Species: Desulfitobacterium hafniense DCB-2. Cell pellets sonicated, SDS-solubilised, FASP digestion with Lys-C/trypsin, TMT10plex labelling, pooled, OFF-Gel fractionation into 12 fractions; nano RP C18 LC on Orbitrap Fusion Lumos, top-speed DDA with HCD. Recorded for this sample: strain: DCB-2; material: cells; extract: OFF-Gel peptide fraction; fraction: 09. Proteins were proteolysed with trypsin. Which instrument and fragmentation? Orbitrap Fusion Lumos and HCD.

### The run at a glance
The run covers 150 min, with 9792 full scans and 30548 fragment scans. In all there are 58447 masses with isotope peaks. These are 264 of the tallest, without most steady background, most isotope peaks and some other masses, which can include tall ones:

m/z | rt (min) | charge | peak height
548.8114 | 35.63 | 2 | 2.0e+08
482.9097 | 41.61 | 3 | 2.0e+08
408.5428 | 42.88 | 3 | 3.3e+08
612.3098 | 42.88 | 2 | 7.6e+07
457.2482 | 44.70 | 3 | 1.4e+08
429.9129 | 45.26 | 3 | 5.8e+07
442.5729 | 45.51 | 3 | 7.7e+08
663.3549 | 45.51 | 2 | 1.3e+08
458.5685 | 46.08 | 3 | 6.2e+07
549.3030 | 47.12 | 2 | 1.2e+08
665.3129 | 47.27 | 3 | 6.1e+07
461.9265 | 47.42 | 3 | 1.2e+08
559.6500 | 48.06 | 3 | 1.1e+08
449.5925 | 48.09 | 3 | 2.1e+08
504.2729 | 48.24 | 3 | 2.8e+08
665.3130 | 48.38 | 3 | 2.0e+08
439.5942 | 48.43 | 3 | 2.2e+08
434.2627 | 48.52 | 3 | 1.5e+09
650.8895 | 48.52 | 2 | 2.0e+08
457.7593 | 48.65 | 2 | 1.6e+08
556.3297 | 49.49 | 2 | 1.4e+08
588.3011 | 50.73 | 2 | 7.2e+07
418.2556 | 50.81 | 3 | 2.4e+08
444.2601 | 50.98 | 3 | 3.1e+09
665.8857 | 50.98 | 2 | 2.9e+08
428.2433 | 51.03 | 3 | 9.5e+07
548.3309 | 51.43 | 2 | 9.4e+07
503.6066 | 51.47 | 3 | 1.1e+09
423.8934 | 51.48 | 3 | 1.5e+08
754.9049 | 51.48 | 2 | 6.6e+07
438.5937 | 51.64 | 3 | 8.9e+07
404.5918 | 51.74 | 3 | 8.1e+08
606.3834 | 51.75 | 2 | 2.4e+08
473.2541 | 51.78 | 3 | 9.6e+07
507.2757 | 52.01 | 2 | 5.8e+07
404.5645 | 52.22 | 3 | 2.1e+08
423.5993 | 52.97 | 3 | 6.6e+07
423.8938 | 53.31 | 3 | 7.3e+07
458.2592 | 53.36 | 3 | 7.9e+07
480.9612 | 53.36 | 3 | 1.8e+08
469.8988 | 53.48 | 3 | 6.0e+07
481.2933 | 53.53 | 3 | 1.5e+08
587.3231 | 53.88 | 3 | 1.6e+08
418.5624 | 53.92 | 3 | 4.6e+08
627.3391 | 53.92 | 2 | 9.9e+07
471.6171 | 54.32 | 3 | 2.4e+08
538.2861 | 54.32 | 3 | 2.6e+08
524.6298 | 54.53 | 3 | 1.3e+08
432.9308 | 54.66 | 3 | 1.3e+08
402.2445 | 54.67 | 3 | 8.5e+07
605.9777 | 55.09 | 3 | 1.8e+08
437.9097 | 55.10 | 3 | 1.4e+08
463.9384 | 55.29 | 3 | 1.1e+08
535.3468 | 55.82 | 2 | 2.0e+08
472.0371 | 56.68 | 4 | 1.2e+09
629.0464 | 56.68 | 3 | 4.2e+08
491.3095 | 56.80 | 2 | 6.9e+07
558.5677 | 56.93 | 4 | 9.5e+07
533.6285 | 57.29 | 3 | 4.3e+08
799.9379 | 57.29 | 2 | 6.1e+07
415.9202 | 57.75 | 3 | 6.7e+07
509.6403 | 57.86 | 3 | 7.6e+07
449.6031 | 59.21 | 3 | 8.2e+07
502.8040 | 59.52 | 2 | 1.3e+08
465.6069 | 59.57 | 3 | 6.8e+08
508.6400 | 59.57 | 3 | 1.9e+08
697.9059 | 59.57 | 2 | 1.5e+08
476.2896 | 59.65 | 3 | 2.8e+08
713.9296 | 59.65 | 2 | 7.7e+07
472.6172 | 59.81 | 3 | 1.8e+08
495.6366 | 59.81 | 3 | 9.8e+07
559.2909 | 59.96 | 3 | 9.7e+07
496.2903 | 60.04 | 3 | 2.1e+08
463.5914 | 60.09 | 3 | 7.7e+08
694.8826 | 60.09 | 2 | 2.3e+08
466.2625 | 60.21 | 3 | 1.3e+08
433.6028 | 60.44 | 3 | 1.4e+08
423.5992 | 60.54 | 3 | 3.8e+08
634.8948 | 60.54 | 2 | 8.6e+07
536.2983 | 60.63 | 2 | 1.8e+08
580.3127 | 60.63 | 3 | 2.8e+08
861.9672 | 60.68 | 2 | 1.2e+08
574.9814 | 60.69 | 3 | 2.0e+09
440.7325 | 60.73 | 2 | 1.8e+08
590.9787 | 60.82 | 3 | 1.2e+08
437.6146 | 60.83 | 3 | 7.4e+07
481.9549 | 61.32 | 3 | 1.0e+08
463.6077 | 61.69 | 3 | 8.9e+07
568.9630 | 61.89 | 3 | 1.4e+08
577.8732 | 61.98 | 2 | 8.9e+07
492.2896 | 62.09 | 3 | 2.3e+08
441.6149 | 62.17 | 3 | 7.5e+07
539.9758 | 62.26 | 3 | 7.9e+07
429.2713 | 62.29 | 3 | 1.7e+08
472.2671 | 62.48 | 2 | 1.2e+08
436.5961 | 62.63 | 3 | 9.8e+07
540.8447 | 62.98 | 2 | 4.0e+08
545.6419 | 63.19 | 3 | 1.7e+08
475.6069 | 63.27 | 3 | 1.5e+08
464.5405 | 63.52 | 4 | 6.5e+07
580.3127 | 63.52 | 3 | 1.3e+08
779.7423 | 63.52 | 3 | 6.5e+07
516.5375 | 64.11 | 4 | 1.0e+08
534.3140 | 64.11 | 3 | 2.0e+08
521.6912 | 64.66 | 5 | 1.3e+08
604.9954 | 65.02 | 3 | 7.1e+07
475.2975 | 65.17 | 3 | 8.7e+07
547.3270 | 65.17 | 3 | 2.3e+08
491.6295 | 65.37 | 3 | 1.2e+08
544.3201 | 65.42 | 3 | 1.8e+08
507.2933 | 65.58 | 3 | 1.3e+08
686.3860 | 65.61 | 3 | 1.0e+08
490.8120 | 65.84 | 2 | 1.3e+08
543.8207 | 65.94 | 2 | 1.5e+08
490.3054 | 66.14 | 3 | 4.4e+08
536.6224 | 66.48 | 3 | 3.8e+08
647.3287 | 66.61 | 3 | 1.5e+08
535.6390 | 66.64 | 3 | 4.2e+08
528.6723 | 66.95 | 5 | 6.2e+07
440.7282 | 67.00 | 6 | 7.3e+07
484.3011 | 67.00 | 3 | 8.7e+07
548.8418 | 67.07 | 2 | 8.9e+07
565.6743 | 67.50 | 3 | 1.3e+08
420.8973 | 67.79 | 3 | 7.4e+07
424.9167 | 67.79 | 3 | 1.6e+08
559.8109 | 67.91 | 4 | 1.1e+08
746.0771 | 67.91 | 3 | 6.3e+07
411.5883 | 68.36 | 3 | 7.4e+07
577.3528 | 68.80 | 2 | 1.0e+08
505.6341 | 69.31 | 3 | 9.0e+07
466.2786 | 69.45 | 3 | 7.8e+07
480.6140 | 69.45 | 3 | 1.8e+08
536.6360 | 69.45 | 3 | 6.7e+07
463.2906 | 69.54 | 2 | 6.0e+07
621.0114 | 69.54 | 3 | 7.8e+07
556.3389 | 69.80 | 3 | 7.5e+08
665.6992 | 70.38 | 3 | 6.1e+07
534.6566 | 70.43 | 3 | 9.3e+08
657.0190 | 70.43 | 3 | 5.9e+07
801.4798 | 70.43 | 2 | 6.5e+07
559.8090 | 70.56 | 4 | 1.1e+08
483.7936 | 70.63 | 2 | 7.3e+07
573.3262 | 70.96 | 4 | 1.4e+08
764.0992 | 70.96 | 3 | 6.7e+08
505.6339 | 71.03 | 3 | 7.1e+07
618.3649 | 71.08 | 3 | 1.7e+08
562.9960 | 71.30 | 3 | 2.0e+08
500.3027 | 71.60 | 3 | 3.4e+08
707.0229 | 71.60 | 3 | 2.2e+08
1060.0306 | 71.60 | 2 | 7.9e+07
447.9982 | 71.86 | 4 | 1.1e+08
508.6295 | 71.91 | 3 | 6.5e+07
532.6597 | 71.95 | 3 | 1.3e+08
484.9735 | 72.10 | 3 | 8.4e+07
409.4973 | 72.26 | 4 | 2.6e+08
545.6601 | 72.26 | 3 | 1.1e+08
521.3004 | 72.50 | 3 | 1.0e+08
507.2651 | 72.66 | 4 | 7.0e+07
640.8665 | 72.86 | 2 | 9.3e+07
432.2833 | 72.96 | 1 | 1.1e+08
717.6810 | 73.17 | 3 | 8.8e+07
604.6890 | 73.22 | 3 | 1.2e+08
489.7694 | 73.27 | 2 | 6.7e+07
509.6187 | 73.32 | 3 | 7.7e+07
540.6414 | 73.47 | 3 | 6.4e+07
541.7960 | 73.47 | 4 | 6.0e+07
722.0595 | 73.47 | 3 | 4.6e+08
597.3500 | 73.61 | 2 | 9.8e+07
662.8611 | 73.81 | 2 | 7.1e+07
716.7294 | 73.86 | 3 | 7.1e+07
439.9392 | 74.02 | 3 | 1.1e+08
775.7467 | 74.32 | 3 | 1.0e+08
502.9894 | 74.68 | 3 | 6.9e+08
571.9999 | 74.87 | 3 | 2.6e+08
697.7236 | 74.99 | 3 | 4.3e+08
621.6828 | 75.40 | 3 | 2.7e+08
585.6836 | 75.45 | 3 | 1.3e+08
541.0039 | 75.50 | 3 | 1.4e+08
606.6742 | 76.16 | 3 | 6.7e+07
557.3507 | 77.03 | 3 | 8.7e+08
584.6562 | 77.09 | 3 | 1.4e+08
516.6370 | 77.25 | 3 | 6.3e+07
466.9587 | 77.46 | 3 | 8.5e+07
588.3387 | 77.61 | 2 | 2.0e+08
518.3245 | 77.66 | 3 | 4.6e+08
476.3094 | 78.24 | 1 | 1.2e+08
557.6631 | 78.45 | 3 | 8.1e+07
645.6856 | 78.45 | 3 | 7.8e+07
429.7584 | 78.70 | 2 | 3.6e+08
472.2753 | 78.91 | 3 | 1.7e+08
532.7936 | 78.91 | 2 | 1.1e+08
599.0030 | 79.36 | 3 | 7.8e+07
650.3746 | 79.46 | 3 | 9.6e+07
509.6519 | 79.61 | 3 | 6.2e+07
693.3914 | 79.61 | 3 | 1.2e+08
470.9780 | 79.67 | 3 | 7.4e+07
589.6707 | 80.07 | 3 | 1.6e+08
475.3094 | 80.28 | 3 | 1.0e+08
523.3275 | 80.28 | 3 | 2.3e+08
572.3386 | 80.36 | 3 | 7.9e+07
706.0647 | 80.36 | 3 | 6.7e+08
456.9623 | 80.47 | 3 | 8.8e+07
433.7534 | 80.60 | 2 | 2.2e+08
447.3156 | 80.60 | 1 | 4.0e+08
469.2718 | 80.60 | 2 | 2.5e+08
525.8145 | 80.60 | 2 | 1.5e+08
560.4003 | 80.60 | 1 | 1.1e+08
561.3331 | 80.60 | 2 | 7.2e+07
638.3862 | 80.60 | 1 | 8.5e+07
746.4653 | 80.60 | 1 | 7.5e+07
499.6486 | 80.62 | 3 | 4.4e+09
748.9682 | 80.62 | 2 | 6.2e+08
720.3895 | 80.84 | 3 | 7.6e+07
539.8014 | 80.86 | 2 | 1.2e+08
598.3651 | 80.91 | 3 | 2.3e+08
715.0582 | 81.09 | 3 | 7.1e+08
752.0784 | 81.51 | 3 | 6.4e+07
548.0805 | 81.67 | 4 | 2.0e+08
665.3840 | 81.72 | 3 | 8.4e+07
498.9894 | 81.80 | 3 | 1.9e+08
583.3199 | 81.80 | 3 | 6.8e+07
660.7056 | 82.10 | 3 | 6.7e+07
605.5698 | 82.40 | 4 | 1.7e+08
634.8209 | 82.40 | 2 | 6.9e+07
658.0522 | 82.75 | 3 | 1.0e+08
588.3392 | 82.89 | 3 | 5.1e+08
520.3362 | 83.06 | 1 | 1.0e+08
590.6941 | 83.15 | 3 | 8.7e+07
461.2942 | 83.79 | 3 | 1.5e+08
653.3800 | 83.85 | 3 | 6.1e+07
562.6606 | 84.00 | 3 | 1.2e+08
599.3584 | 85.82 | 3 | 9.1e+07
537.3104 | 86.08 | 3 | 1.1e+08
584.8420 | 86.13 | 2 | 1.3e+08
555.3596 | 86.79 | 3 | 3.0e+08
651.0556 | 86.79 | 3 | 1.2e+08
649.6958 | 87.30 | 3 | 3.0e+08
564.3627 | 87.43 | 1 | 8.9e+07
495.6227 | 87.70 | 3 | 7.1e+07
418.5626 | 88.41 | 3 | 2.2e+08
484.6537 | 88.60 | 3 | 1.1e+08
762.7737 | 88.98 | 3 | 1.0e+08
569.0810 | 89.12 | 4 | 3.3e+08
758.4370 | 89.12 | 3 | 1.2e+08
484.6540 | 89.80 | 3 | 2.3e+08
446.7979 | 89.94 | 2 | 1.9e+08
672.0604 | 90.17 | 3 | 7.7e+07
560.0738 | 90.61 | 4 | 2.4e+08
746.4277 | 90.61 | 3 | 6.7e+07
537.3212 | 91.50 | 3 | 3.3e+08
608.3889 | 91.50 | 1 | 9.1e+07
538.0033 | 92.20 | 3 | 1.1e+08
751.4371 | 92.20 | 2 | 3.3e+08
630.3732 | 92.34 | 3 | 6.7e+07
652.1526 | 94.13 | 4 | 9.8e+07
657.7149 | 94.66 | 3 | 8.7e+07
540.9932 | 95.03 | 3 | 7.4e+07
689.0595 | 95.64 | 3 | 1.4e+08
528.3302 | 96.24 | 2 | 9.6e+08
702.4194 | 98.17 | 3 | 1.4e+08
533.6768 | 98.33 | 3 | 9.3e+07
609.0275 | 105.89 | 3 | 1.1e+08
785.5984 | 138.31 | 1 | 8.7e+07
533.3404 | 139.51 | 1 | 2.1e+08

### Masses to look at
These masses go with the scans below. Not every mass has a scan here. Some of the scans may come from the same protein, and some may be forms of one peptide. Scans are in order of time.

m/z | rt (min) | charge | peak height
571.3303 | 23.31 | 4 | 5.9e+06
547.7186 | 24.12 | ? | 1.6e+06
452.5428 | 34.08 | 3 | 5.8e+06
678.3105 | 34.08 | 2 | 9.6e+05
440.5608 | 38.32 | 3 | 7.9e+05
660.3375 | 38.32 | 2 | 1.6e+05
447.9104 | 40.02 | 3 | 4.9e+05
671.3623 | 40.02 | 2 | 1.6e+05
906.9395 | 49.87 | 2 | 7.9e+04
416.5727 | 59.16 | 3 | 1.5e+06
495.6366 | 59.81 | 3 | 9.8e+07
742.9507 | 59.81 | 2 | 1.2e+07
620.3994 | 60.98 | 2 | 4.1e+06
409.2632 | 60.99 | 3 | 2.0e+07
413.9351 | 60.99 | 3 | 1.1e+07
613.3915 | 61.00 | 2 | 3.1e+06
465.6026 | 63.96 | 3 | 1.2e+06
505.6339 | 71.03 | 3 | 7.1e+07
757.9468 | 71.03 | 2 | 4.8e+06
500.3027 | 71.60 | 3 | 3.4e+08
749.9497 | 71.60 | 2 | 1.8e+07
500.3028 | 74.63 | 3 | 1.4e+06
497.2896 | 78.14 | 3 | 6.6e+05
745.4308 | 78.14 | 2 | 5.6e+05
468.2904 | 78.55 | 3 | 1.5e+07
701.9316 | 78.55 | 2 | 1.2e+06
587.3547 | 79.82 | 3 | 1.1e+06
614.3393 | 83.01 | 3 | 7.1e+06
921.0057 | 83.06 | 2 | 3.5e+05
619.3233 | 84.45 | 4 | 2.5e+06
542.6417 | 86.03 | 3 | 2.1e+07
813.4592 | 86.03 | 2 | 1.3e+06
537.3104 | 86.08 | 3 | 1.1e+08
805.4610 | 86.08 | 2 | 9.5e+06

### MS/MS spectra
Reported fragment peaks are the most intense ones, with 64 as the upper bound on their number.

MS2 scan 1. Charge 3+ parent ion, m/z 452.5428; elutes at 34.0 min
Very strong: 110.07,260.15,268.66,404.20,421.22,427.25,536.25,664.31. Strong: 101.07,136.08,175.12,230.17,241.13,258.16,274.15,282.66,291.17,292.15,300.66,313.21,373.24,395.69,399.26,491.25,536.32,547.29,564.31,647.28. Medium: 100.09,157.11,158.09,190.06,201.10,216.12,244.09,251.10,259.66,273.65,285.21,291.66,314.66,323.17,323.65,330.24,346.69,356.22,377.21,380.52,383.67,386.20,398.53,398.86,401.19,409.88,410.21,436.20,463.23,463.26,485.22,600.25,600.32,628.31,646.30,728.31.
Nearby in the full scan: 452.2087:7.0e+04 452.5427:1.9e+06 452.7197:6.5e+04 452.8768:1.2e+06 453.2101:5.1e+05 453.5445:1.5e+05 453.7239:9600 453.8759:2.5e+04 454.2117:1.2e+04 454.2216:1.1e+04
Proposed sequence: (+229.16)-M(+15.99)NHQDYM(+15.99)R (0.99)
Source protein: tRNA-specific adenosine deaminase (tadA, B8FXX4)
Fragment ions: 175.12 (y_1); 485.22 (y_3); 600.25 (y_4); 728.31 (y_5); 377.21 (b_1); 491.25 (b_2); 628.31 (b_3); 314.66 (b_3++); 436.20 (b_5++); 157.11 (y_1-H2O); 158.09 (y_1-NH3); 258.16 (y_2-CH4SO); 421.22 (y_3-CH4SO); 536.25 (y_4-CH4SO); 664.31 (y_5-CH4SO); 427.25 (b_2-CH4SO); 564.31 (b_3-CH4SO); 463.26 (a_2); 600.32 (a_3); 101.07 (imm(Q)); 110.07 (imm(H)); 136.08 (imm(Y)); 230.17 (intact tag)

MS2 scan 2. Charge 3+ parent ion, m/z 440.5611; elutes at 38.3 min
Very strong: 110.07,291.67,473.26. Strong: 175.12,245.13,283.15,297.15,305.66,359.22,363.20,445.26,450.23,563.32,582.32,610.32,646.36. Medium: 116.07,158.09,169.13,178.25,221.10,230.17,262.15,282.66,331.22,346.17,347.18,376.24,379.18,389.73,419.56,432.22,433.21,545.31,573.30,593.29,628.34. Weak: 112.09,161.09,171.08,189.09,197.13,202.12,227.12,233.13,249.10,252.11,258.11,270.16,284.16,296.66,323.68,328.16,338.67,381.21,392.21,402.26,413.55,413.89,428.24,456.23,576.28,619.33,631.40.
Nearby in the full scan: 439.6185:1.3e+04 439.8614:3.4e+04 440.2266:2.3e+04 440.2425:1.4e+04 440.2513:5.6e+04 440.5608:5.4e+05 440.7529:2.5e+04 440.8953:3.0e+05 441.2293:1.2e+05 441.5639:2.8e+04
Proposed sequence: (+229.16)-ENHM(+15.99)LSTSR (0.99)
Source protein: Transcriptional regulator, XRE family (Dhaf_1696, B8FPS8)
Fragment ions: 175.12 (y_1); 262.15 (y_2); 363.20 (y_3); 450.23 (y_4); 563.32 (y_5); 359.22 (b_1); 473.26 (b_2); 610.32 (b_3); 305.66 (b_3++); 379.18 (b_4++); 158.09 (y_1-NH3); 245.13 (y_2-NH3); 346.17 (y_3-NH3); 432.22 (y_4-H2O); 433.21 (y_4-NH3); 545.31 (y_5-H2O); 646.36 (y_6-CH4SO); 456.23 (b_2-NH3); 593.29 (b_3-NH3); 296.66 (b_3-H2O++); 297.15 (b_3-NH3++); 331.22 (a_1); 445.26 (a_2); 582.32 (a_3); 161.09 (int. ST-CO); 171.08 (int. ST-H2O); 189.09 (int. ST); 252.11 (int. NH); 110.07 (imm(H)); 112.09 (imm(R-NH3)); 230.17 (intact tag)

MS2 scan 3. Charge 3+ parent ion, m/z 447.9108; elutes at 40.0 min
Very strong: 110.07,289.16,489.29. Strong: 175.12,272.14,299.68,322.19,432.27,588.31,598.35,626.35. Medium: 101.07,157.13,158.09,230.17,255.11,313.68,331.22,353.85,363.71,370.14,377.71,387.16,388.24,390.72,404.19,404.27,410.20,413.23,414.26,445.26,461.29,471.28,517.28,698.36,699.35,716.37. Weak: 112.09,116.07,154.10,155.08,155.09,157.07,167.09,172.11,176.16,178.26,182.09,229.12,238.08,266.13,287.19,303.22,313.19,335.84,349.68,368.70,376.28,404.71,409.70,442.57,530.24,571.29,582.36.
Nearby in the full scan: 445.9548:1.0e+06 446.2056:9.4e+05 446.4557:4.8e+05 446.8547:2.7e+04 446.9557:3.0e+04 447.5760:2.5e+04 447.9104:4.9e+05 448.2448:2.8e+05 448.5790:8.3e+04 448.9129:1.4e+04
Proposed sequence: (+229.16)-TTGHQALDNR (0.99)
Source protein: Glycosyl transferase group 1 (Dhaf_4496, B8FWJ9)
Fragment ions: 175.12 (y_1); 289.16 (y_2); 404.19 (y_3); 517.28 (y_4); 588.31 (y_5); 716.37 (y_6); 331.22 (b_1); 432.27 (b_2); 489.29 (b_3); 626.35 (b_4); 313.68 (b_4++); 377.71 (b_5++); 413.23 (b_6++); 158.09 (y_1-NH3); 272.14 (y_2-NH3); 387.16 (y_3-NH3); 571.29 (y_5-NH3); 698.36 (y_6-H2O); 699.35 (y_6-NH3); 349.68 (y_6-H2O++); 414.26 (b_2-H2O); 471.28 (b_3-H2O); 368.70 (b_5-H2O++); 404.71 (b_6-NH3++); 303.22 (a_1); 404.27 (a_2); 461.29 (a_3); 598.35 (a_4); 229.12 (int. LD); 266.13 (int. HQ); 313.19 (int. QAL); 101.07 (imm(Q)); 110.07 (imm(H)); 112.09 (imm(R-NH3)); 230.17 (intact tag)

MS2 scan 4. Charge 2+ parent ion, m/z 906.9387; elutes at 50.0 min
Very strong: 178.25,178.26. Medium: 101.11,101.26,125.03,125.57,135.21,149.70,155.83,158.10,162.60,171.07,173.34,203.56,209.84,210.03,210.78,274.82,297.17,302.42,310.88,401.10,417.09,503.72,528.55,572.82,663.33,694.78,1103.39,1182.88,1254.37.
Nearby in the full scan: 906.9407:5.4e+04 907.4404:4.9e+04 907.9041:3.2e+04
Proposed sequence: not identified

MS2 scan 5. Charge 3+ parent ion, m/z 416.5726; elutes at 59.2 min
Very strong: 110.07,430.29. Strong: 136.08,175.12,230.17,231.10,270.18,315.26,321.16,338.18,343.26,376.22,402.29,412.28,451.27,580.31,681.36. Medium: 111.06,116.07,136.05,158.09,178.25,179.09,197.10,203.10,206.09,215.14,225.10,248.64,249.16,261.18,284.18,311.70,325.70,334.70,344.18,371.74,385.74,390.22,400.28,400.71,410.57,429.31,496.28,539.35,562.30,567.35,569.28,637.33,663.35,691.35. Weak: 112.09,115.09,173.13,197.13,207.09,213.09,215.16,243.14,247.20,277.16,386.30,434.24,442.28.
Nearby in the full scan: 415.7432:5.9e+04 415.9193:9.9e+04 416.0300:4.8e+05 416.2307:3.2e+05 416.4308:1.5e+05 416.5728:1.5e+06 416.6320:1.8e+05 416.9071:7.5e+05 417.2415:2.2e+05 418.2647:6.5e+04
Proposed sequence: (+229.16)-LSHTEIYR (0.99)
Source protein: Transcriptional regulator, XRE family (Dhaf_1142, B8G0Y6)
Fragment ions: 175.12 (y_1); 338.18 (y_2); 451.27 (y_3); 580.31 (y_4); 681.36 (y_5); 343.26 (b_1); 430.29 (b_2); 567.35 (b_3); 284.18 (b_3++); 334.70 (b_4++); 158.09 (y_1-NH3); 321.16 (y_2-NH3); 434.24 (y_3-NH3); 562.30 (y_4-H2O); 663.35 (y_5-H2O); 400.71 (y_6-H2O++); 412.28 (b_2-H2O); 325.70 (b_4-H2O++); 390.22 (b_5-H2O++); 315.26 (a_1); 402.29 (a_2); 539.35 (a_3); 410.57 (prec-H2O+++); 197.10 (int. SH-CO); 203.10 (int. TE-CO); 207.09 (int. SH-H2O); 213.09 (int. TE-H2O); 215.14 (int. EI-CO); 225.10 (int. SH); 231.10 (int. TE); 243.14 (int. EI); 249.16 (int. IY-CO); 277.16 (int. IY); 344.18 (int. TEI); 110.07 (imm(H)); 112.09 (imm(R-NH3)); 136.08 (imm(Y)); 230.17 (intact tag)

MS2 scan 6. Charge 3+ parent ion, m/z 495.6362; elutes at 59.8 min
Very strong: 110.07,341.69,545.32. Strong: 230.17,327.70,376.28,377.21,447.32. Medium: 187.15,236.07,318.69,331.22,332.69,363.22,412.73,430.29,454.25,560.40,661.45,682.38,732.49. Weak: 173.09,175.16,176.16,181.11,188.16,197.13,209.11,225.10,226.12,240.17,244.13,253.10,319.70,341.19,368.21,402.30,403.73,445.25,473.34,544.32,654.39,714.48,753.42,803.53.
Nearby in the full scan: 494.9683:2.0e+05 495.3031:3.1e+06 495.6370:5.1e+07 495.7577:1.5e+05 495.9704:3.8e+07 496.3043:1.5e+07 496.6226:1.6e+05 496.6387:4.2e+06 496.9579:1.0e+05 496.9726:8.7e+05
Proposed sequence: (+229.16)-TVDHAATIAK(+229.16) (0.99)
Source protein: Rhodanese domain protein (Dhaf_1513, B8FP40)
Fragment ions: 376.28 (y_1); 447.32 (y_2); 560.40 (y_3); 661.45 (y_4); 732.49 (y_5); 803.53 (y_6); 331.22 (b_1); 430.29 (b_2); 545.32 (b_3); 682.38 (b_4); 341.69 (b_4++); 753.42 (b_5); 377.21 (b_5++); 412.73 (b_6++); 714.48 (y_5-H2O); 332.69 (b_4-H2O++); 368.21 (b_5-H2O++); 403.73 (b_6-H2O++); 454.25 (b_7-H2O++); 402.30 (a_2); 654.39 (a_4); 173.09 (int. AT); 181.11 (int. HA-CO); 209.11 (int. HA); 225.10 (int. DH-CO); 226.12 (int. AAT-H2O); 244.13 (int. AAT); 253.10 (int. DH); 110.07 (imm(H)); 230.17 (intact tag)

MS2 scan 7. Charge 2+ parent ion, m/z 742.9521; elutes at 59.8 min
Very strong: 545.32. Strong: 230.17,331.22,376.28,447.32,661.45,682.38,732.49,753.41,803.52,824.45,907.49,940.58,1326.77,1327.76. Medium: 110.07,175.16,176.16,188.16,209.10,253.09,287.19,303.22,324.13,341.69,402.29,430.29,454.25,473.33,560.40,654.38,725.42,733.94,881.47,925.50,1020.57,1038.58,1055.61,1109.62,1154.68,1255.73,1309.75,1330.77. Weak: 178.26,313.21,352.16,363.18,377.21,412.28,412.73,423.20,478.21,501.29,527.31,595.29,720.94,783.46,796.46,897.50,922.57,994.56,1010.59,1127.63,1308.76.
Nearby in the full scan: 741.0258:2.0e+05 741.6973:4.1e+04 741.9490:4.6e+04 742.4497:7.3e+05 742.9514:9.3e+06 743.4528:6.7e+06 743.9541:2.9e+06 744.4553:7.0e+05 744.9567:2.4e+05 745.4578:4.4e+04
The same neutral mass as scan 6, at another charge and at about the same time. Recurring here: that scan's b_5++, b_6++, y_1, y_2, y_3, y_4, y_5 and y_6.
Proposed sequence: (+229.16)-TVDHAATIAK(+229.16) (0.99)
Source protein: Rhodanese domain protein (Dhaf_1513, B8FP40)
Fragment ions: 376.28 (y_1); 447.32 (y_2); 560.40 (y_3); 661.45 (y_4); 732.49 (y_5); 803.52 (y_6); 940.58 (y_7); 1055.61 (y_8); 1154.68 (y_9); 331.22 (b_1); 430.29 (b_2); 545.32 (b_3); 682.38 (b_4); 753.41 (b_5); 377.21 (b_5++); 824.45 (b_6); 412.73 (b_6++); 925.50 (b_7); 1038.58 (b_8); 1109.62 (b_9); 922.57 (y_7-H2O); 412.28 (b_2-H2O); 527.31 (b_3-H2O); 907.49 (b_7-H2O); 454.25 (b_7-H2O++); 1020.57 (b_8-H2O); 303.22 (a_1); 402.29 (a_2); 654.38 (a_4); 725.42 (a_5); 796.46 (a_6); 897.50 (a_7); 1010.59 (a_8); 733.94 (prec-H2O++); 209.10 (int. HA); 253.09 (int. DH); 324.13 (int. DHA); 352.16 (int. VDH); 423.20 (int. VDHA); 110.07 (imm(H)); 230.17 (intact tag)

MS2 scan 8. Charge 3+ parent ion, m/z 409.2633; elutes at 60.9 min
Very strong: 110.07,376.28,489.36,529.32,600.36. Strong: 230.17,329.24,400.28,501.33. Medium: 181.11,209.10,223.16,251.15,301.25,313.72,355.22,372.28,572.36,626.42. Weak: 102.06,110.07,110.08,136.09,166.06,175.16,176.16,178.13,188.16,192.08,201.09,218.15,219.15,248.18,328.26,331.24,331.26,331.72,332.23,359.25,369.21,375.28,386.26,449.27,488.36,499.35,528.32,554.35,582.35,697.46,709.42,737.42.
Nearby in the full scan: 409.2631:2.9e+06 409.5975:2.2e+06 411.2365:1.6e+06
Proposed sequence: (+229.16)-VAQ(+0.98)AHLK(+229.16) (0.99)
Source protein: Rhodanese domain protein (Dhaf_1513, B8FP40)
Fragment ions: 376.28 (y_1); 489.36 (y_2); 626.42 (y_3); 313.72 (y_3++); 697.46 (y_4); 449.27 (y_6++); 329.24 (b_1); 400.28 (b_2); 529.32 (b_3); 600.36 (b_4); 737.42 (b_5); 369.21 (b_5++); 359.25 (y_1-NH3); 582.35 (b_4-H2O); 301.25 (a_1); 372.28 (a_2); 501.33 (a_3); 572.36 (a_4); 709.42 (a_5); 181.11 (int. AH-CO); 201.09 (int. AQ(+0.98)); 209.10 (int. AH); 223.16 (int. HL-CO); 251.15 (int. HL); 110.07 (imm(H)); 230.17 (intact tag)

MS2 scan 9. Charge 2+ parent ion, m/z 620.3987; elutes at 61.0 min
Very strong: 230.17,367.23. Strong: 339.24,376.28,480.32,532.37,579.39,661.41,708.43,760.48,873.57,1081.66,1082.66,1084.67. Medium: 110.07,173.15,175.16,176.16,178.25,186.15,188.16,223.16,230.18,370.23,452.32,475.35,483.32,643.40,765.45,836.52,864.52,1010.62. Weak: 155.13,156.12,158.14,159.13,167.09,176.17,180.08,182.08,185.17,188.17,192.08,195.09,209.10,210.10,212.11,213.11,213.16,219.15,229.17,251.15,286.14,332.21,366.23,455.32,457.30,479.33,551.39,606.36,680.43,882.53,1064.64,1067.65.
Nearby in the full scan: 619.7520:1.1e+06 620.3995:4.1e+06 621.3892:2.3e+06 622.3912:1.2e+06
Proposed sequence: (+229.16)-HIVEGVK(+229.16) (0.99)
Source protein: histidine kinase (Dhaf_4049, B8FT43)
Fragment ions: 376.28 (y_1); 475.35 (y_2); 532.37 (y_3); 661.41 (y_4); 760.48 (y_5); 873.57 (y_6); 367.23 (b_1); 480.32 (b_2); 579.39 (b_3); 708.43 (b_4); 765.45 (b_5); 864.52 (b_6); 643.40 (y_4-H2O); 339.24 (a_1); 452.32 (a_2); 551.39 (a_3); 680.43 (a_4); 836.52 (a_6); 185.17 (int. IV-CO); 213.16 (int. IV); 286.14 (int. VEG); 110.07 (imm(H)); 230.17 (intact tag)

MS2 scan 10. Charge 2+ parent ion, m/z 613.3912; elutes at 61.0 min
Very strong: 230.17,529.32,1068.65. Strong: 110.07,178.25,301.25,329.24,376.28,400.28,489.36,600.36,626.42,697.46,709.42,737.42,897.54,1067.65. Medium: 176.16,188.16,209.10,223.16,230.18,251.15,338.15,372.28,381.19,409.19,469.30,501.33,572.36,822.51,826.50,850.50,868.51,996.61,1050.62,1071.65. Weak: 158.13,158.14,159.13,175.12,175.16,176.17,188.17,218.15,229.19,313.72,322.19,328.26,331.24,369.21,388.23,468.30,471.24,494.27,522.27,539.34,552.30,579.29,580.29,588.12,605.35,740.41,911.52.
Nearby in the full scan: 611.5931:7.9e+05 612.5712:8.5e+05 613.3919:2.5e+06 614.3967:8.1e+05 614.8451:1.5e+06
The same neutral mass as scan 8, at another charge and at about the same time. Shared peaks include that scan's b_3, b_4, b_5, b_5++, y_1, y_2, y_3 and y_4.
Proposed sequence: (+229.16)-VAQ(+0.98)AHLK(+229.16) (0.99)
Source protein: Rhodanese domain protein (Dhaf_1513, B8FP40)
Fragment ions: 376.28 (y_1); 489.36 (y_2); 626.42 (y_3); 697.46 (y_4); 826.50 (y_5); 897.54 (y_6); 329.24 (b_1); 400.28 (b_2); 529.32 (b_3); 600.36 (b_4); 737.42 (b_5); 369.21 (b_5++); 850.50 (b_6); 301.25 (a_1); 372.28 (a_2); 501.33 (a_3); 572.36 (a_4); 709.42 (a_5); 822.51 (a_6); 209.10 (int. AH); 223.16 (int. HL-CO); 251.15 (int. HL); 322.19 (int. AHL); 338.15 (int. Q(+0.98)AH); 409.19 (int. AQ(+0.98)AH); 110.07 (imm(H)); 230.17 (intact tag)

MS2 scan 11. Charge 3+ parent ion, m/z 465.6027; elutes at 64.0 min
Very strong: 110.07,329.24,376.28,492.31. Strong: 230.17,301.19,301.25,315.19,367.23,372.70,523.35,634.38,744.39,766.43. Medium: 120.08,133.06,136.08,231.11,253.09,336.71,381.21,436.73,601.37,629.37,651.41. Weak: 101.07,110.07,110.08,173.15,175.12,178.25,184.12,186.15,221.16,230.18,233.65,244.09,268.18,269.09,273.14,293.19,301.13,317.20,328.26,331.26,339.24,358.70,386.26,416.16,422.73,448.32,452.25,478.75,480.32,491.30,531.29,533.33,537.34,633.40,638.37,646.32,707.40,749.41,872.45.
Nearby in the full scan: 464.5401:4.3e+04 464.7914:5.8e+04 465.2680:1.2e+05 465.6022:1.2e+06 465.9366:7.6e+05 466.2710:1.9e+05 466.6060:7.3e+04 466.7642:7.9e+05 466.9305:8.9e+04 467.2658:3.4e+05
Proposed sequence: (+229.16)-VYHDQFK(+229.16) (0.99)
Source protein: Periplasmic binding protein (Dhaf_0343, B8G1N7)
Fragment ions: 376.28 (y_1); 523.35 (y_2); 651.41 (y_3); 766.43 (y_4); 452.25 (y_5++); 329.24 (b_1); 492.31 (b_2); 629.37 (b_3); 315.19 (b_3++); 744.39 (b_4); 372.70 (b_4++); 872.45 (b_5); 436.73 (b_5++); 633.40 (y_3-H2O); 634.38 (y_3-NH3); 749.41 (y_4-NH3); 301.25 (a_1); 601.37 (a_3); 244.09 (int. DQ); 253.09 (int. HD); 273.14 (int. YH-CO); 301.13 (int. YH); 416.16 (int. YHD); 101.07 (imm(Q)); 110.07 (imm(H)); 120.08 (imm(F)); 136.08 (imm(Y)); 230.17 (intact tag)

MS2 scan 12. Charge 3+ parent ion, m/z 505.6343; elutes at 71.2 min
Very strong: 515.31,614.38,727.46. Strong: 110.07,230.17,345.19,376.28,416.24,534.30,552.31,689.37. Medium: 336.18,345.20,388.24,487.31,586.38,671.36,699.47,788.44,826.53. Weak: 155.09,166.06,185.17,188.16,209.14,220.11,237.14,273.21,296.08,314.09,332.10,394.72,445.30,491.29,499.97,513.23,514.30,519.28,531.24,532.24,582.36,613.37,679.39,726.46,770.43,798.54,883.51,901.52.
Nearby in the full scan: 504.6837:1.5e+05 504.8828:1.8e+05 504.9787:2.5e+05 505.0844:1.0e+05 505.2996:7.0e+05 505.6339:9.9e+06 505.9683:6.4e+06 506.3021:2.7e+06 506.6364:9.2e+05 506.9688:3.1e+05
Proposed sequence: (+229.16)-DAVVLVH(+15.99)C(+57.02)K(+229.16) (0.90)
Source protein: Rhodanese domain protein (Dhaf_1513, B8FP40)
Fragment ions: 376.28 (y_1); 689.37 (y_3); 345.19 (y_3++); 788.44 (y_4); 394.72 (y_4++); 901.52 (y_5); 345.20 (b_1); 416.24 (b_2); 515.31 (b_3); 614.38 (b_4); 727.46 (b_5); 826.53 (b_6); 519.28 (y_2-NH3); 671.36 (y_3-H2O); 770.43 (y_4-H2O); 388.24 (a_2); 487.31 (a_3); 586.38 (a_4); 699.47 (a_5); 798.54 (a_6); 314.09 (int. H(+15.99)C(+57.02)); 110.07 (imm(H)); 230.17 (intact tag)

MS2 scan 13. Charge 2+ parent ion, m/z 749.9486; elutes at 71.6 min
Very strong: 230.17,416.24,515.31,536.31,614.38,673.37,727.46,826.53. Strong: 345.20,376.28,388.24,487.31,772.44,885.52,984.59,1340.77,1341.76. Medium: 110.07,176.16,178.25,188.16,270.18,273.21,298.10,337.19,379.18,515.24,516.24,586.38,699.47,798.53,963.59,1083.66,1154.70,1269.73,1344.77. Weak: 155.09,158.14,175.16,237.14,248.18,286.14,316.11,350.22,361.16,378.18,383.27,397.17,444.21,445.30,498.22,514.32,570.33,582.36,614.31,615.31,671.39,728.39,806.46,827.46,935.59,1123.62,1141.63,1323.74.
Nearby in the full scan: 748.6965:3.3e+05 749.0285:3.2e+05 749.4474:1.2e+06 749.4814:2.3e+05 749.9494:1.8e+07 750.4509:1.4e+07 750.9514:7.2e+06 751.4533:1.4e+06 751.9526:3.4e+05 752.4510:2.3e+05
Compared with scan 12, this peptide measures about 16.00 Da lighter. The peaks in common include that scan's b_1, b_2, b_3, b_4, b_5, b_6 and y_1. Moved by the same mass: that scan's y_3 to 673.37, y_4 to 772.44, y_5 to 885.52.
Proposed sequence: (+229.16)-DAVVLVHC(+57.02)K(+229.16) (0.99)
Source protein: Rhodanese domain protein (Dhaf_1513, B8FP40)
Fragment ions: 376.28 (y_1); 536.31 (y_2); 673.37 (y_3); 772.44 (y_4); 885.52 (y_5); 984.59 (y_6); 1083.66 (y_7); 1154.70 (y_8); 345.20 (b_1); 416.24 (b_2); 515.31 (b_3); 614.38 (b_4); 727.46 (b_5); 826.53 (b_6); 963.59 (b_7); 1123.62 (b_8); 388.24 (a_2); 487.31 (a_3); 586.38 (a_4); 699.47 (a_5); 798.53 (a_6); 935.59 (a_7); 237.14 (int. VH); 270.18 (int. AVV); 298.10 (int. HC(+57.02)); 350.22 (int. LVH); 383.27 (int. AVVL); 397.17 (int. VHC(+57.02)); 110.07 (imm(H)); 230.17 (intact tag)

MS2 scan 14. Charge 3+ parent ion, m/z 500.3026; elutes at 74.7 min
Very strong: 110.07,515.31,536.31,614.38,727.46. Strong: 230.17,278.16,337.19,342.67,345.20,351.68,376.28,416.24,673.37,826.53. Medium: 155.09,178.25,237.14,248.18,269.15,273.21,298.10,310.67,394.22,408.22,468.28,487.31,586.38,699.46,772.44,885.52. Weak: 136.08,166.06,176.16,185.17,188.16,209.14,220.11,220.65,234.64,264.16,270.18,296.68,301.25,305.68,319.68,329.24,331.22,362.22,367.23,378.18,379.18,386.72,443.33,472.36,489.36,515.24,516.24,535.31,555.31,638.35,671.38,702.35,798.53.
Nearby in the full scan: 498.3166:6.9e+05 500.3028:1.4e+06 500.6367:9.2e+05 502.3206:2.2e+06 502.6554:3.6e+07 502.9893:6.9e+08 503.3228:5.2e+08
Same neutral mass as scan 13, at another charge, but 3 min later. Recurring here: that scan's b_4, b_5, b_6, y_1, y_2, y_3, y_4 and y_5.
Proposed sequence: (+229.16)-DAVVLVHC(+57.02)K(+229.16) (0.99)
Source protein: Rhodanese domain protein (Dhaf_1513, B8FP40)
Fragment ions: 376.28 (y_1); 536.31 (y_2); 673.37 (y_3); 337.19 (y_3++); 772.44 (y_4); 386.72 (y_4++); 885.52 (y_5); 345.20 (b_1); 416.24 (b_2); 515.31 (b_3); 614.38 (b_4); 727.46 (b_5); 826.53 (b_6); 487.31 (a_3); 586.38 (a_4); 699.46 (a_5); 798.53 (a_6); 209.14 (int. VH-CO); 237.14 (int. VH); 270.18 (int. AVV); 298.10 (int. HC(+57.02)); 110.07 (imm(H)); 230.17 (intact tag)

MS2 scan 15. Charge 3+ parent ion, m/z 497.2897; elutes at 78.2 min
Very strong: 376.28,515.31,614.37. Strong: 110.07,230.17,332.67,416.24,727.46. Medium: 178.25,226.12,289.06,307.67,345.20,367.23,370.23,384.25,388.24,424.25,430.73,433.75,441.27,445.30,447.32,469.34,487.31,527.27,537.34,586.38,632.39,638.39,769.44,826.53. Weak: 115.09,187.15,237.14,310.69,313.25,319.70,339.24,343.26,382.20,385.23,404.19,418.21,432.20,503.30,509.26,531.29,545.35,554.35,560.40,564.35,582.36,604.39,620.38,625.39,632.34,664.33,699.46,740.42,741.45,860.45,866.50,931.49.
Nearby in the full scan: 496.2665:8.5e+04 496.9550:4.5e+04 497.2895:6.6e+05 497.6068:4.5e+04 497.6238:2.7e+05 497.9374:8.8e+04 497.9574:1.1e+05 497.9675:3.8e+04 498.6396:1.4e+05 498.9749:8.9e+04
Compared with scan 13, this peptide measures about 9.04 Da lighter. The peaks in common include scan 13's b_1, b_2, b_3, b_4, b_5, b_6 and y_1. Shifted by that mass: that scan's y_2 to 527.27, y_3 to 664.33.
Proposed sequence: (+229.16)-DAVVLVHC(+47.98)K(+229.16) (0.90)
Source protein: Rhodanese domain protein (Dhaf_1513, B8FP40)
Fragment ions: 376.28 (y_1); 527.27 (y_2); 664.33 (y_3); 332.67 (y_3++); 382.20 (y_4++); 345.20 (b_1); 416.24 (b_2); 515.31 (b_3); 614.37 (b_4); 727.46 (b_5); 826.53 (b_6); 509.26 (y_2-H2O); 388.24 (a_2); 487.31 (a_3); 586.38 (a_4); 699.46 (a_5); 237.14 (int. VH); 289.06 (int. HC(+47.98)); 110.07 (imm(H)); 230.17 (intact tag)

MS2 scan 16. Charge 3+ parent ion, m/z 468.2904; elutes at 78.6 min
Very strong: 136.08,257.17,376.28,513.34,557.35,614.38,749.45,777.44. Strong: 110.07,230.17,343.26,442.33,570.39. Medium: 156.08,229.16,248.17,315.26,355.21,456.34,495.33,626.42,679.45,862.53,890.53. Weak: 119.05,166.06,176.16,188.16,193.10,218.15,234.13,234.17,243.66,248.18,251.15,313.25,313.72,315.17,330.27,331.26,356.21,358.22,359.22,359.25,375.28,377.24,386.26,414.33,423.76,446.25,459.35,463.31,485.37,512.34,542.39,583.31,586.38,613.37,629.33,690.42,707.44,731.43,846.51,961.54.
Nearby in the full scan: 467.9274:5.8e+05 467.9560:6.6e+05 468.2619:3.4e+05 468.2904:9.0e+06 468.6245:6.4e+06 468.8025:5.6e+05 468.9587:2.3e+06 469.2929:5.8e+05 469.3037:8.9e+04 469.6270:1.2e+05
Proposed sequence: (+229.16)-LVDGYIHK(+229.16) (0.99)
Source protein: Glycosyl transferase group 1 (Dhaf_4496, B8FWJ9)
Fragment ions: 376.28 (y_1); 513.34 (y_2); 257.17 (y_2++); 626.42 (y_3); 313.72 (y_3++); 846.51 (y_5); 423.76 (y_5++); 961.54 (y_6); 343.26 (b_1); 442.33 (b_2); 557.35 (b_3); 614.38 (b_4); 777.44 (b_5); 890.53 (b_6); 359.25 (y_1-NH3); 495.33 (y_2-H2O); 315.26 (a_1); 414.33 (a_2); 586.38 (a_4); 749.45 (a_5); 862.53 (a_6); 251.15 (int. IH); 110.07 (imm(H)); 136.08 (imm(Y)); 230.17 (intact tag)

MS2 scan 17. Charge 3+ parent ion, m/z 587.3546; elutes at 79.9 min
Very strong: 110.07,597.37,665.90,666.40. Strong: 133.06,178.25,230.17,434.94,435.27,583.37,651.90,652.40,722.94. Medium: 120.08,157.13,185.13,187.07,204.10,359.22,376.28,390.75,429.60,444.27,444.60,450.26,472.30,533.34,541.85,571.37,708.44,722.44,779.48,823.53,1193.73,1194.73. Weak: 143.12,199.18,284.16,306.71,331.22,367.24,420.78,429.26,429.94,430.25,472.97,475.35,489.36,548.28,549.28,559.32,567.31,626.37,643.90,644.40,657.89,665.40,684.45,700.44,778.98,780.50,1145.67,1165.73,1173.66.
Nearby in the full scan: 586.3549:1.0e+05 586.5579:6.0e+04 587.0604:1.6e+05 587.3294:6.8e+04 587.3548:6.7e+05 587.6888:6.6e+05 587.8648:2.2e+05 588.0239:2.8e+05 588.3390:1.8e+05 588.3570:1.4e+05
Proposed sequence: (+229.16)-EIVIRPQQHLLAN (0.99)
Source protein: Transcriptional regulator, XRE family (Dhaf_1696, B8FPS8)
Fragment ions: 133.06 (y_1); 204.10 (y_2); 359.22 (b_1); 472.30 (b_2); 571.37 (b_3); 684.45 (b_4); 420.78 (b_5++); 533.34 (b_7++); 1193.73 (b_8); 597.37 (b_8++); 665.90 (b_9++); 722.44 (b_10++); 778.98 (b_11++); 187.07 (y_2-NH3); 823.53 (b_5-NH3); 331.22 (a_1); 1165.73 (a_8); 110.07 (imm(H)); 230.17 (intact tag); 666.40 (b_9++ isotope); 722.94 (b_10++ isotope); 779.48 (b_11++ isotope); 1194.73 (b_8 isotope)

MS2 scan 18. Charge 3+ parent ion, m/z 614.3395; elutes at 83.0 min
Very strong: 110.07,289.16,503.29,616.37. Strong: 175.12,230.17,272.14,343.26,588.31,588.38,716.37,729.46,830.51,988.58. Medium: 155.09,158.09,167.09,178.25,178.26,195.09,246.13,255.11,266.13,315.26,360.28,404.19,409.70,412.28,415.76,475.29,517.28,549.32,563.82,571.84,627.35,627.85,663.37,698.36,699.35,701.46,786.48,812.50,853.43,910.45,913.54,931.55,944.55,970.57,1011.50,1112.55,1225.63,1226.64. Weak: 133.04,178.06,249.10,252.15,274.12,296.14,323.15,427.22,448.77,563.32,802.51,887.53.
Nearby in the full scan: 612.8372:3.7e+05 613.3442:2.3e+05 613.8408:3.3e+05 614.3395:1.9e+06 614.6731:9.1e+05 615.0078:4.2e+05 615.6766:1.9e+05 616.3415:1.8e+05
Relative to scan 3, this peptide measures about 499.29 Da heavier. The peaks in common include that scan's y_1, y_2, y_3, y_4, y_5 and y_6. Moved by the same mass, divided by the ion's charge: scan 3's b_1 to 830.51 (b_5 here), b_2 to 931.55 (b_6 here), b_3 to 988.58 (b_7 here), b_4++ to 563.32 (b_8++ here), b_5++ to 627.35 (b_9++ here).
Proposed sequence: (+229.16)-LC(+57.02)ILTTGHQALDNR (0.99)
Source protein: Glycosyl transferase group 1 (Dhaf_4496, B8FWJ9)
Fragment ions: 175.12 (y_1); 289.16 (y_2); 404.19 (y_3); 517.28 (y_4); 588.31 (y_5); 716.37 (y_6); 853.43 (y_7); 427.22 (y_7++); 910.45 (y_8); 1011.50 (y_9); 1112.55 (y_10); 1225.63 (y_11); 343.26 (b_1); 503.29 (b_2); 616.37 (b_3); 729.46 (b_4); 830.51 (b_5); 931.55 (b_6); 988.58 (b_7); 563.32 (b_8++); 627.35 (b_9++); 158.09 (y_1-NH3); 272.14 (y_2-NH3); 698.36 (y_6-H2O); 699.35 (y_6-NH3); 812.50 (b_5-H2O); 913.54 (b_6-H2O); 970.57 (b_7-H2O); 315.26 (a_1); 475.29 (a_2); 588.38 (a_3); 701.46 (a_4); 802.51 (a_5); 167.09 (int. GH-CO); 195.09 (int. GH); 246.13 (int. C(+57.02)I-CO); 266.13 (int. HQ); 274.12 (int. C(+57.02)I); 296.14 (int. TGH); 323.15 (int. GHQ); 110.07 (imm(H)); 133.04 (imm(C(cam))); 230.17 (intact tag); 563.82 (b_8++ isotope); 627.85 (b_9++ isotope); 1226.64 (y_11 isotope)

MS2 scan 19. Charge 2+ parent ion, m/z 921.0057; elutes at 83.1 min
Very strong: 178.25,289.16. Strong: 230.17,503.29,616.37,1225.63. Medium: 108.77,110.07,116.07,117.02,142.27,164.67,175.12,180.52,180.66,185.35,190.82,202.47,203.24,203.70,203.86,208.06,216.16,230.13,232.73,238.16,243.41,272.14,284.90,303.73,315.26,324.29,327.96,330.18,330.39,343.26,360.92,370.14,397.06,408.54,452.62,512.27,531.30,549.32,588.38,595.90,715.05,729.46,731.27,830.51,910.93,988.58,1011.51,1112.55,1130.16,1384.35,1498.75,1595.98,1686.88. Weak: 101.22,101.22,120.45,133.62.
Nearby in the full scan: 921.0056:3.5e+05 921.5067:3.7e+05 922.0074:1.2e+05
Same neutral mass as scan 18, at another charge and at about the same time. Shared peaks include that scan's b_4, b_5, b_7, y_1, y_2, y_9, y_10 and y_11.
Proposed sequence: (+229.16)-LC(+57.02)ILTTGHQALDNR (0.99)
Source protein: Glycosyl transferase group 1 (Dhaf_4496, B8FWJ9)
Fragment ions: 175.12 (y_1); 289.16 (y_2); 1011.51 (y_9); 1112.55 (y_10); 1225.63 (y_11); 1498.75 (y_13); 343.26 (b_1); 503.29 (b_2); 616.37 (b_3); 729.46 (b_4); 830.51 (b_5); 988.58 (b_7); 272.14 (y_2-NH3); 315.26 (a_1); 588.38 (a_3); 110.07 (imm(H)); 230.17 (intact tag)

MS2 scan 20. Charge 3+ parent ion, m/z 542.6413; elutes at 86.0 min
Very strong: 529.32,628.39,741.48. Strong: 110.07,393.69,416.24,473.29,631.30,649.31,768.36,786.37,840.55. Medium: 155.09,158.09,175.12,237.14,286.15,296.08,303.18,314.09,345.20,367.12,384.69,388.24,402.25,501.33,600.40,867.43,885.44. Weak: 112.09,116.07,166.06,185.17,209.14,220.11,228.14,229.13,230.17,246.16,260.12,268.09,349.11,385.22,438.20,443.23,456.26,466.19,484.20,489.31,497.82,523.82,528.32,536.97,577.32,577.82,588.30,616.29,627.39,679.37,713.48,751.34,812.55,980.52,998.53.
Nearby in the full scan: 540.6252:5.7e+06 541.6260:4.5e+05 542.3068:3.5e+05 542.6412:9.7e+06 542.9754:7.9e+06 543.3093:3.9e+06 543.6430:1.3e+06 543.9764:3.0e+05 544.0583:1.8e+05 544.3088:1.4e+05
Proposed sequence: (+229.16)-DALVLVH(+15.99)C(+57.02)AVGAR (0.75)
Source protein: Rhodanese domain protein (Dhaf_1513, B8FP40), if the peptide is right
Fragment ions: 175.12 (y_1); 246.16 (y_2); 303.18 (y_3); 402.25 (y_4); 473.29 (y_5); 786.37 (y_7); 393.69 (y_7++); 885.44 (y_8); 443.23 (y_8++); 998.53 (y_9); 345.20 (b_1); 416.24 (b_2); 529.32 (b_3); 628.39 (b_4); 741.48 (b_5); 840.55 (b_6); 577.32 (b_8++); 158.09 (y_1-NH3); 229.13 (y_2-NH3); 286.15 (y_3-NH3); 385.22 (y_4-NH3); 456.26 (y_5-NH3); 616.29 (y_6-NH3); 388.24 (a_2); 501.33 (a_3); 600.40 (a_4); 713.48 (a_5); 812.55 (a_6); 228.14 (int. AVG); 314.09 (int. H(+15.99)C(+57.02)); 484.20 (int. VH(+15.99)C(+57.02)A); 110.07 (imm(H)); 112.09 (imm(R-NH3)); 230.17 (intact tag); 577.82 (b_8++ isotope)

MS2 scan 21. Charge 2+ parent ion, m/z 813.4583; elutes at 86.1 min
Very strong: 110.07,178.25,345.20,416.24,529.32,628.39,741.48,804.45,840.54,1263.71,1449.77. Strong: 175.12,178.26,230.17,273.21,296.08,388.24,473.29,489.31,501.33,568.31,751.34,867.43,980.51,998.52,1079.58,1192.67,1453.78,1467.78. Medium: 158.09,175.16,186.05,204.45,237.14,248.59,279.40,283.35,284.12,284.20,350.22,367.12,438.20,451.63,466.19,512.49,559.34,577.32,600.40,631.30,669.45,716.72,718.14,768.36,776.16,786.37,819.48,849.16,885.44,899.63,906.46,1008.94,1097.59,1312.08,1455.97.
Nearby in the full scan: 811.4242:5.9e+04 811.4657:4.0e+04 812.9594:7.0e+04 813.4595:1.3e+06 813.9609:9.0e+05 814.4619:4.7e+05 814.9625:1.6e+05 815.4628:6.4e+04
Proposed sequence: (+229.16)-DALVLVH(+15.99)C(+57.02)AVGAR (0.90)
Source protein: Rhodanese domain protein (Dhaf_1513, B8FP40)
Fragment ions: 175.12 (y_1); 473.29 (y_5); 786.37 (y_7); 885.44 (y_8); 998.52 (y_9); 1097.59 (y_10); 345.20 (b_1); 416.24 (b_2); 529.32 (b_3); 628.39 (b_4); 741.48 (b_5); 840.54 (b_6); 577.32 (b_8++); 158.09 (y_1-NH3); 568.31 (b_8-H2O++); 388.24 (a_2); 501.33 (a_3); 600.40 (a_4); 804.45 (prec-H2O++); 284.20 (int. ALV); 110.07 (imm(H)); 230.17 (intact tag)

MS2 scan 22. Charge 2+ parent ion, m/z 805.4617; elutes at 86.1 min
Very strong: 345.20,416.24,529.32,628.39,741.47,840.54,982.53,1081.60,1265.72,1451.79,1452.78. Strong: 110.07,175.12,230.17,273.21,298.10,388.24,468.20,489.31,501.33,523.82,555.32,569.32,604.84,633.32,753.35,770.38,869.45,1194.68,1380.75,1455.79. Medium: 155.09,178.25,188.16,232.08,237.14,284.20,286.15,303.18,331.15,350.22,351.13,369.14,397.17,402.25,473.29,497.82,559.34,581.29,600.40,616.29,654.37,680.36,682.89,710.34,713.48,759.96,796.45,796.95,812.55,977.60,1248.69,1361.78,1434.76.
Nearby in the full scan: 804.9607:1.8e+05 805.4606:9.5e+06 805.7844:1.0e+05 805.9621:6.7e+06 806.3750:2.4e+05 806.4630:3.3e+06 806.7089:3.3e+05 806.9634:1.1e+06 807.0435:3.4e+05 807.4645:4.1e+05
Compared with scan 21, this peptide measures about 15.99 Da lighter. Shared peaks include that scan's b_1, b_2, b_3, b_4, b_5, b_6, y_1 and y_5. Moved by the same mass, divided by the ion's charge: scan 21's b_8++ to 569.32, y_7 to 770.38, y_8 to 869.45, y_9 to 982.53, y_10 to 1081.60.
Proposed sequence: (+229.16)-DALVLVHC(+57.02)AVGAR (0.99)
Source protein: Rhodanese domain protein (Dhaf_1513, B8FP40)
Fragment ions: 175.12 (y_1); 303.18 (y_3); 402.25 (y_4); 473.29 (y_5); 633.32 (y_6); 770.38 (y_7); 869.45 (y_8); 982.53 (y_9); 1081.60 (y_10); 1194.68 (y_11); 1265.72 (y_12); 345.20 (b_1); 416.24 (b_2); 529.32 (b_3); 628.39 (b_4); 741.47 (b_5); 840.54 (b_6); 977.60 (b_7); 489.31 (b_7++); 569.32 (b_8++); 604.84 (b_9++); 654.37 (b_10++); 682.89 (b_11++); 286.15 (y_3-NH3); 616.29 (y_6-NH3); 753.35 (y_7-NH3); 1248.69 (y_12-NH3); 388.24 (a_2); 501.33 (a_3); 600.40 (a_4); 713.48 (a_5); 812.55 (a_6); 796.45 (prec-H2O++); 796.95 (prec-NH3++); 232.08 (int. C(+57.02)A); 237.14 (int. VH); 284.20 (int. ALV); 298.10 (int. HC(+57.02)); 331.15 (int. C(+57.02)AV); 350.22 (int. LVH); 369.14 (int. HC(+57.02)A); 397.17 (int. VHC(+57.02)); 468.20 (int. VHC(+57.02)A); 110.07 (imm(H)); 230.17 (intact tag)

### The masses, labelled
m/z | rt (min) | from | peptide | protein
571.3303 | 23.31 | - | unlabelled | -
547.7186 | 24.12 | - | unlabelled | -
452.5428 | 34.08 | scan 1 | (+229.16)-M(+15.99)NHQDYM(+15.99)R | tadA
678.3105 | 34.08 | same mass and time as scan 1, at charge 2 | (+229.16)-M(+15.99)NHQDYM(+15.99)R | tadA
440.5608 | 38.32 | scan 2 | (+229.16)-ENHM(+15.99)LSTSR | Transcriptional regulator, XRE family (B8FPS8)
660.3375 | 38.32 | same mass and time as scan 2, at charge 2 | (+229.16)-ENHM(+15.99)LSTSR | Transcriptional regulator, XRE family (B8FPS8)
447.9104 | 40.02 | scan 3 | (+229.16)-TTGHQALDNR | Glycosyl transferase group 1 (B8FWJ9)
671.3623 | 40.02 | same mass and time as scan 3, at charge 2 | (+229.16)-TTGHQALDNR | Glycosyl transferase group 1 (B8FWJ9)
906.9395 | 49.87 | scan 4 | unlabelled | -
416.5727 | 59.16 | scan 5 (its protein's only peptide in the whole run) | (+229.16)-LSHTEIYR | Transcriptional regulator, XRE family (B8G0Y6) (rests on one peptide)
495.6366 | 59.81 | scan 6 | (+229.16)-TVDHAATIAK(+229.16) | Rhodanese domain protein (B8FP40)
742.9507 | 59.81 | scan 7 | (+229.16)-TVDHAATIAK(+229.16) | Rhodanese domain protein (B8FP40)
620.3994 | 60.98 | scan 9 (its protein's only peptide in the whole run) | (+229.16)-HIVEGVK(+229.16) | histidine kinase (B8FT43) (rests on one peptide)
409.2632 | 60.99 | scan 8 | (+229.16)-VAQ(+0.98)AHLK(+229.16) | Rhodanese domain protein (B8FP40)
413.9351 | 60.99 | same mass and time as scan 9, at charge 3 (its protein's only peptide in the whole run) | (+229.16)-HIVEGVK(+229.16) | histidine kinase (B8FT43) (rests on one peptide)
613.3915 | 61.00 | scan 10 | (+229.16)-VAQ(+0.98)AHLK(+229.16) | Rhodanese domain protein (B8FP40)
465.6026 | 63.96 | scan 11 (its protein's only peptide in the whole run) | (+229.16)-VYHDQFK(+229.16) | Periplasmic binding protein (B8G1N7) (rests on one peptide)
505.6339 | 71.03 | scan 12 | (+229.16)-DAVVLVH(+15.99)C(+57.02)K(+229.16) | Rhodanese domain protein (B8FP40)
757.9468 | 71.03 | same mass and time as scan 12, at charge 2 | (+229.16)-DAVVLVH(+15.99)C(+57.02)K(+229.16) | Rhodanese domain protein (B8FP40)
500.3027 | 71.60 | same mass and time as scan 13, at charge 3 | (+229.16)-DAVVLVHC(+57.02)K(+229.16) | Rhodanese domain protein (B8FP40)
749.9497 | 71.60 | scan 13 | (+229.16)-DAVVLVHC(+57.02)K(+229.16) | Rhodanese domain protein (B8FP40)
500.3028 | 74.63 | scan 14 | (+229.16)-DAVVLVHC(+57.02)K(+229.16) | Rhodanese domain protein (B8FP40)
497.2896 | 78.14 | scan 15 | (+229.16)-DAVVLVHC(+47.98)K(+229.16) | Rhodanese domain protein (B8FP40)
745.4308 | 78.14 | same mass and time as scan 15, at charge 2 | (+229.16)-DAVVLVHC(+47.98)K(+229.16) | Rhodanese domain protein (B8FP40)
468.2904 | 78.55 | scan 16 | (+229.16)-LVDGYIHK(+229.16) | Glycosyl transferase group 1 (B8FWJ9)
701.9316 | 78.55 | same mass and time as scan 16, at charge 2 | (+229.16)-LVDGYIHK(+229.16) | Glycosyl transferase group 1 (B8FWJ9)
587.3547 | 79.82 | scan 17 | (+229.16)-EIVIRPQQHLLAN | Transcriptional regulator, XRE family (B8FPS8)
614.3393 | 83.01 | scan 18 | (+229.16)-LC(+57.02)ILTTGHQALDNR | Glycosyl transferase group 1 (B8FWJ9)
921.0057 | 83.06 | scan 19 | (+229.16)-LC(+57.02)ILTTGHQALDNR | Glycosyl transferase group 1 (B8FWJ9)
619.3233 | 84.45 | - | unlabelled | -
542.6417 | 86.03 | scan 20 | (+229.16)-DALVLVH(+15.99)C(+57.02)AVGAR (uncertain) | Rhodanese domain protein (B8FP40), if the peptide is right
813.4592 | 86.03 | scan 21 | (+229.16)-DALVLVH(+15.99)C(+57.02)AVGAR | Rhodanese domain protein (B8FP40)
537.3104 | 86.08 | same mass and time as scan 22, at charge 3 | (+229.16)-DALVLVHC(+57.02)AVGAR | Rhodanese domain protein (B8FP40)
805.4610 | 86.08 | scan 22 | (+229.16)-DALVLVHC(+57.02)AVGAR | Rhodanese domain protein (B8FP40)

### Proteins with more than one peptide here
- Scans 2 and 17: 2 peptides of Transcriptional regulator, XRE family (Dhaf_1696, B8FPS8). These scans cover residues 12-20 and 314-326 of its 371 residues.
- Scans 3, 16, 18 and 19: 3 peptides of Glycosyl transferase group 1 (Dhaf_4496, B8FWJ9). These scans cover residues 3-16 and 233-240 of its 374 residues.
- Scans 6, 7, 8, 10, 12, 13, 14, 15, 21 and 22: 4 peptides of Rhodanese domain protein (Dhaf_1513, B8FP40). These scans cover residues 133-141, 234-243, 252-264 and 267-273 of its 298 residues. Scan 20 may belong here too.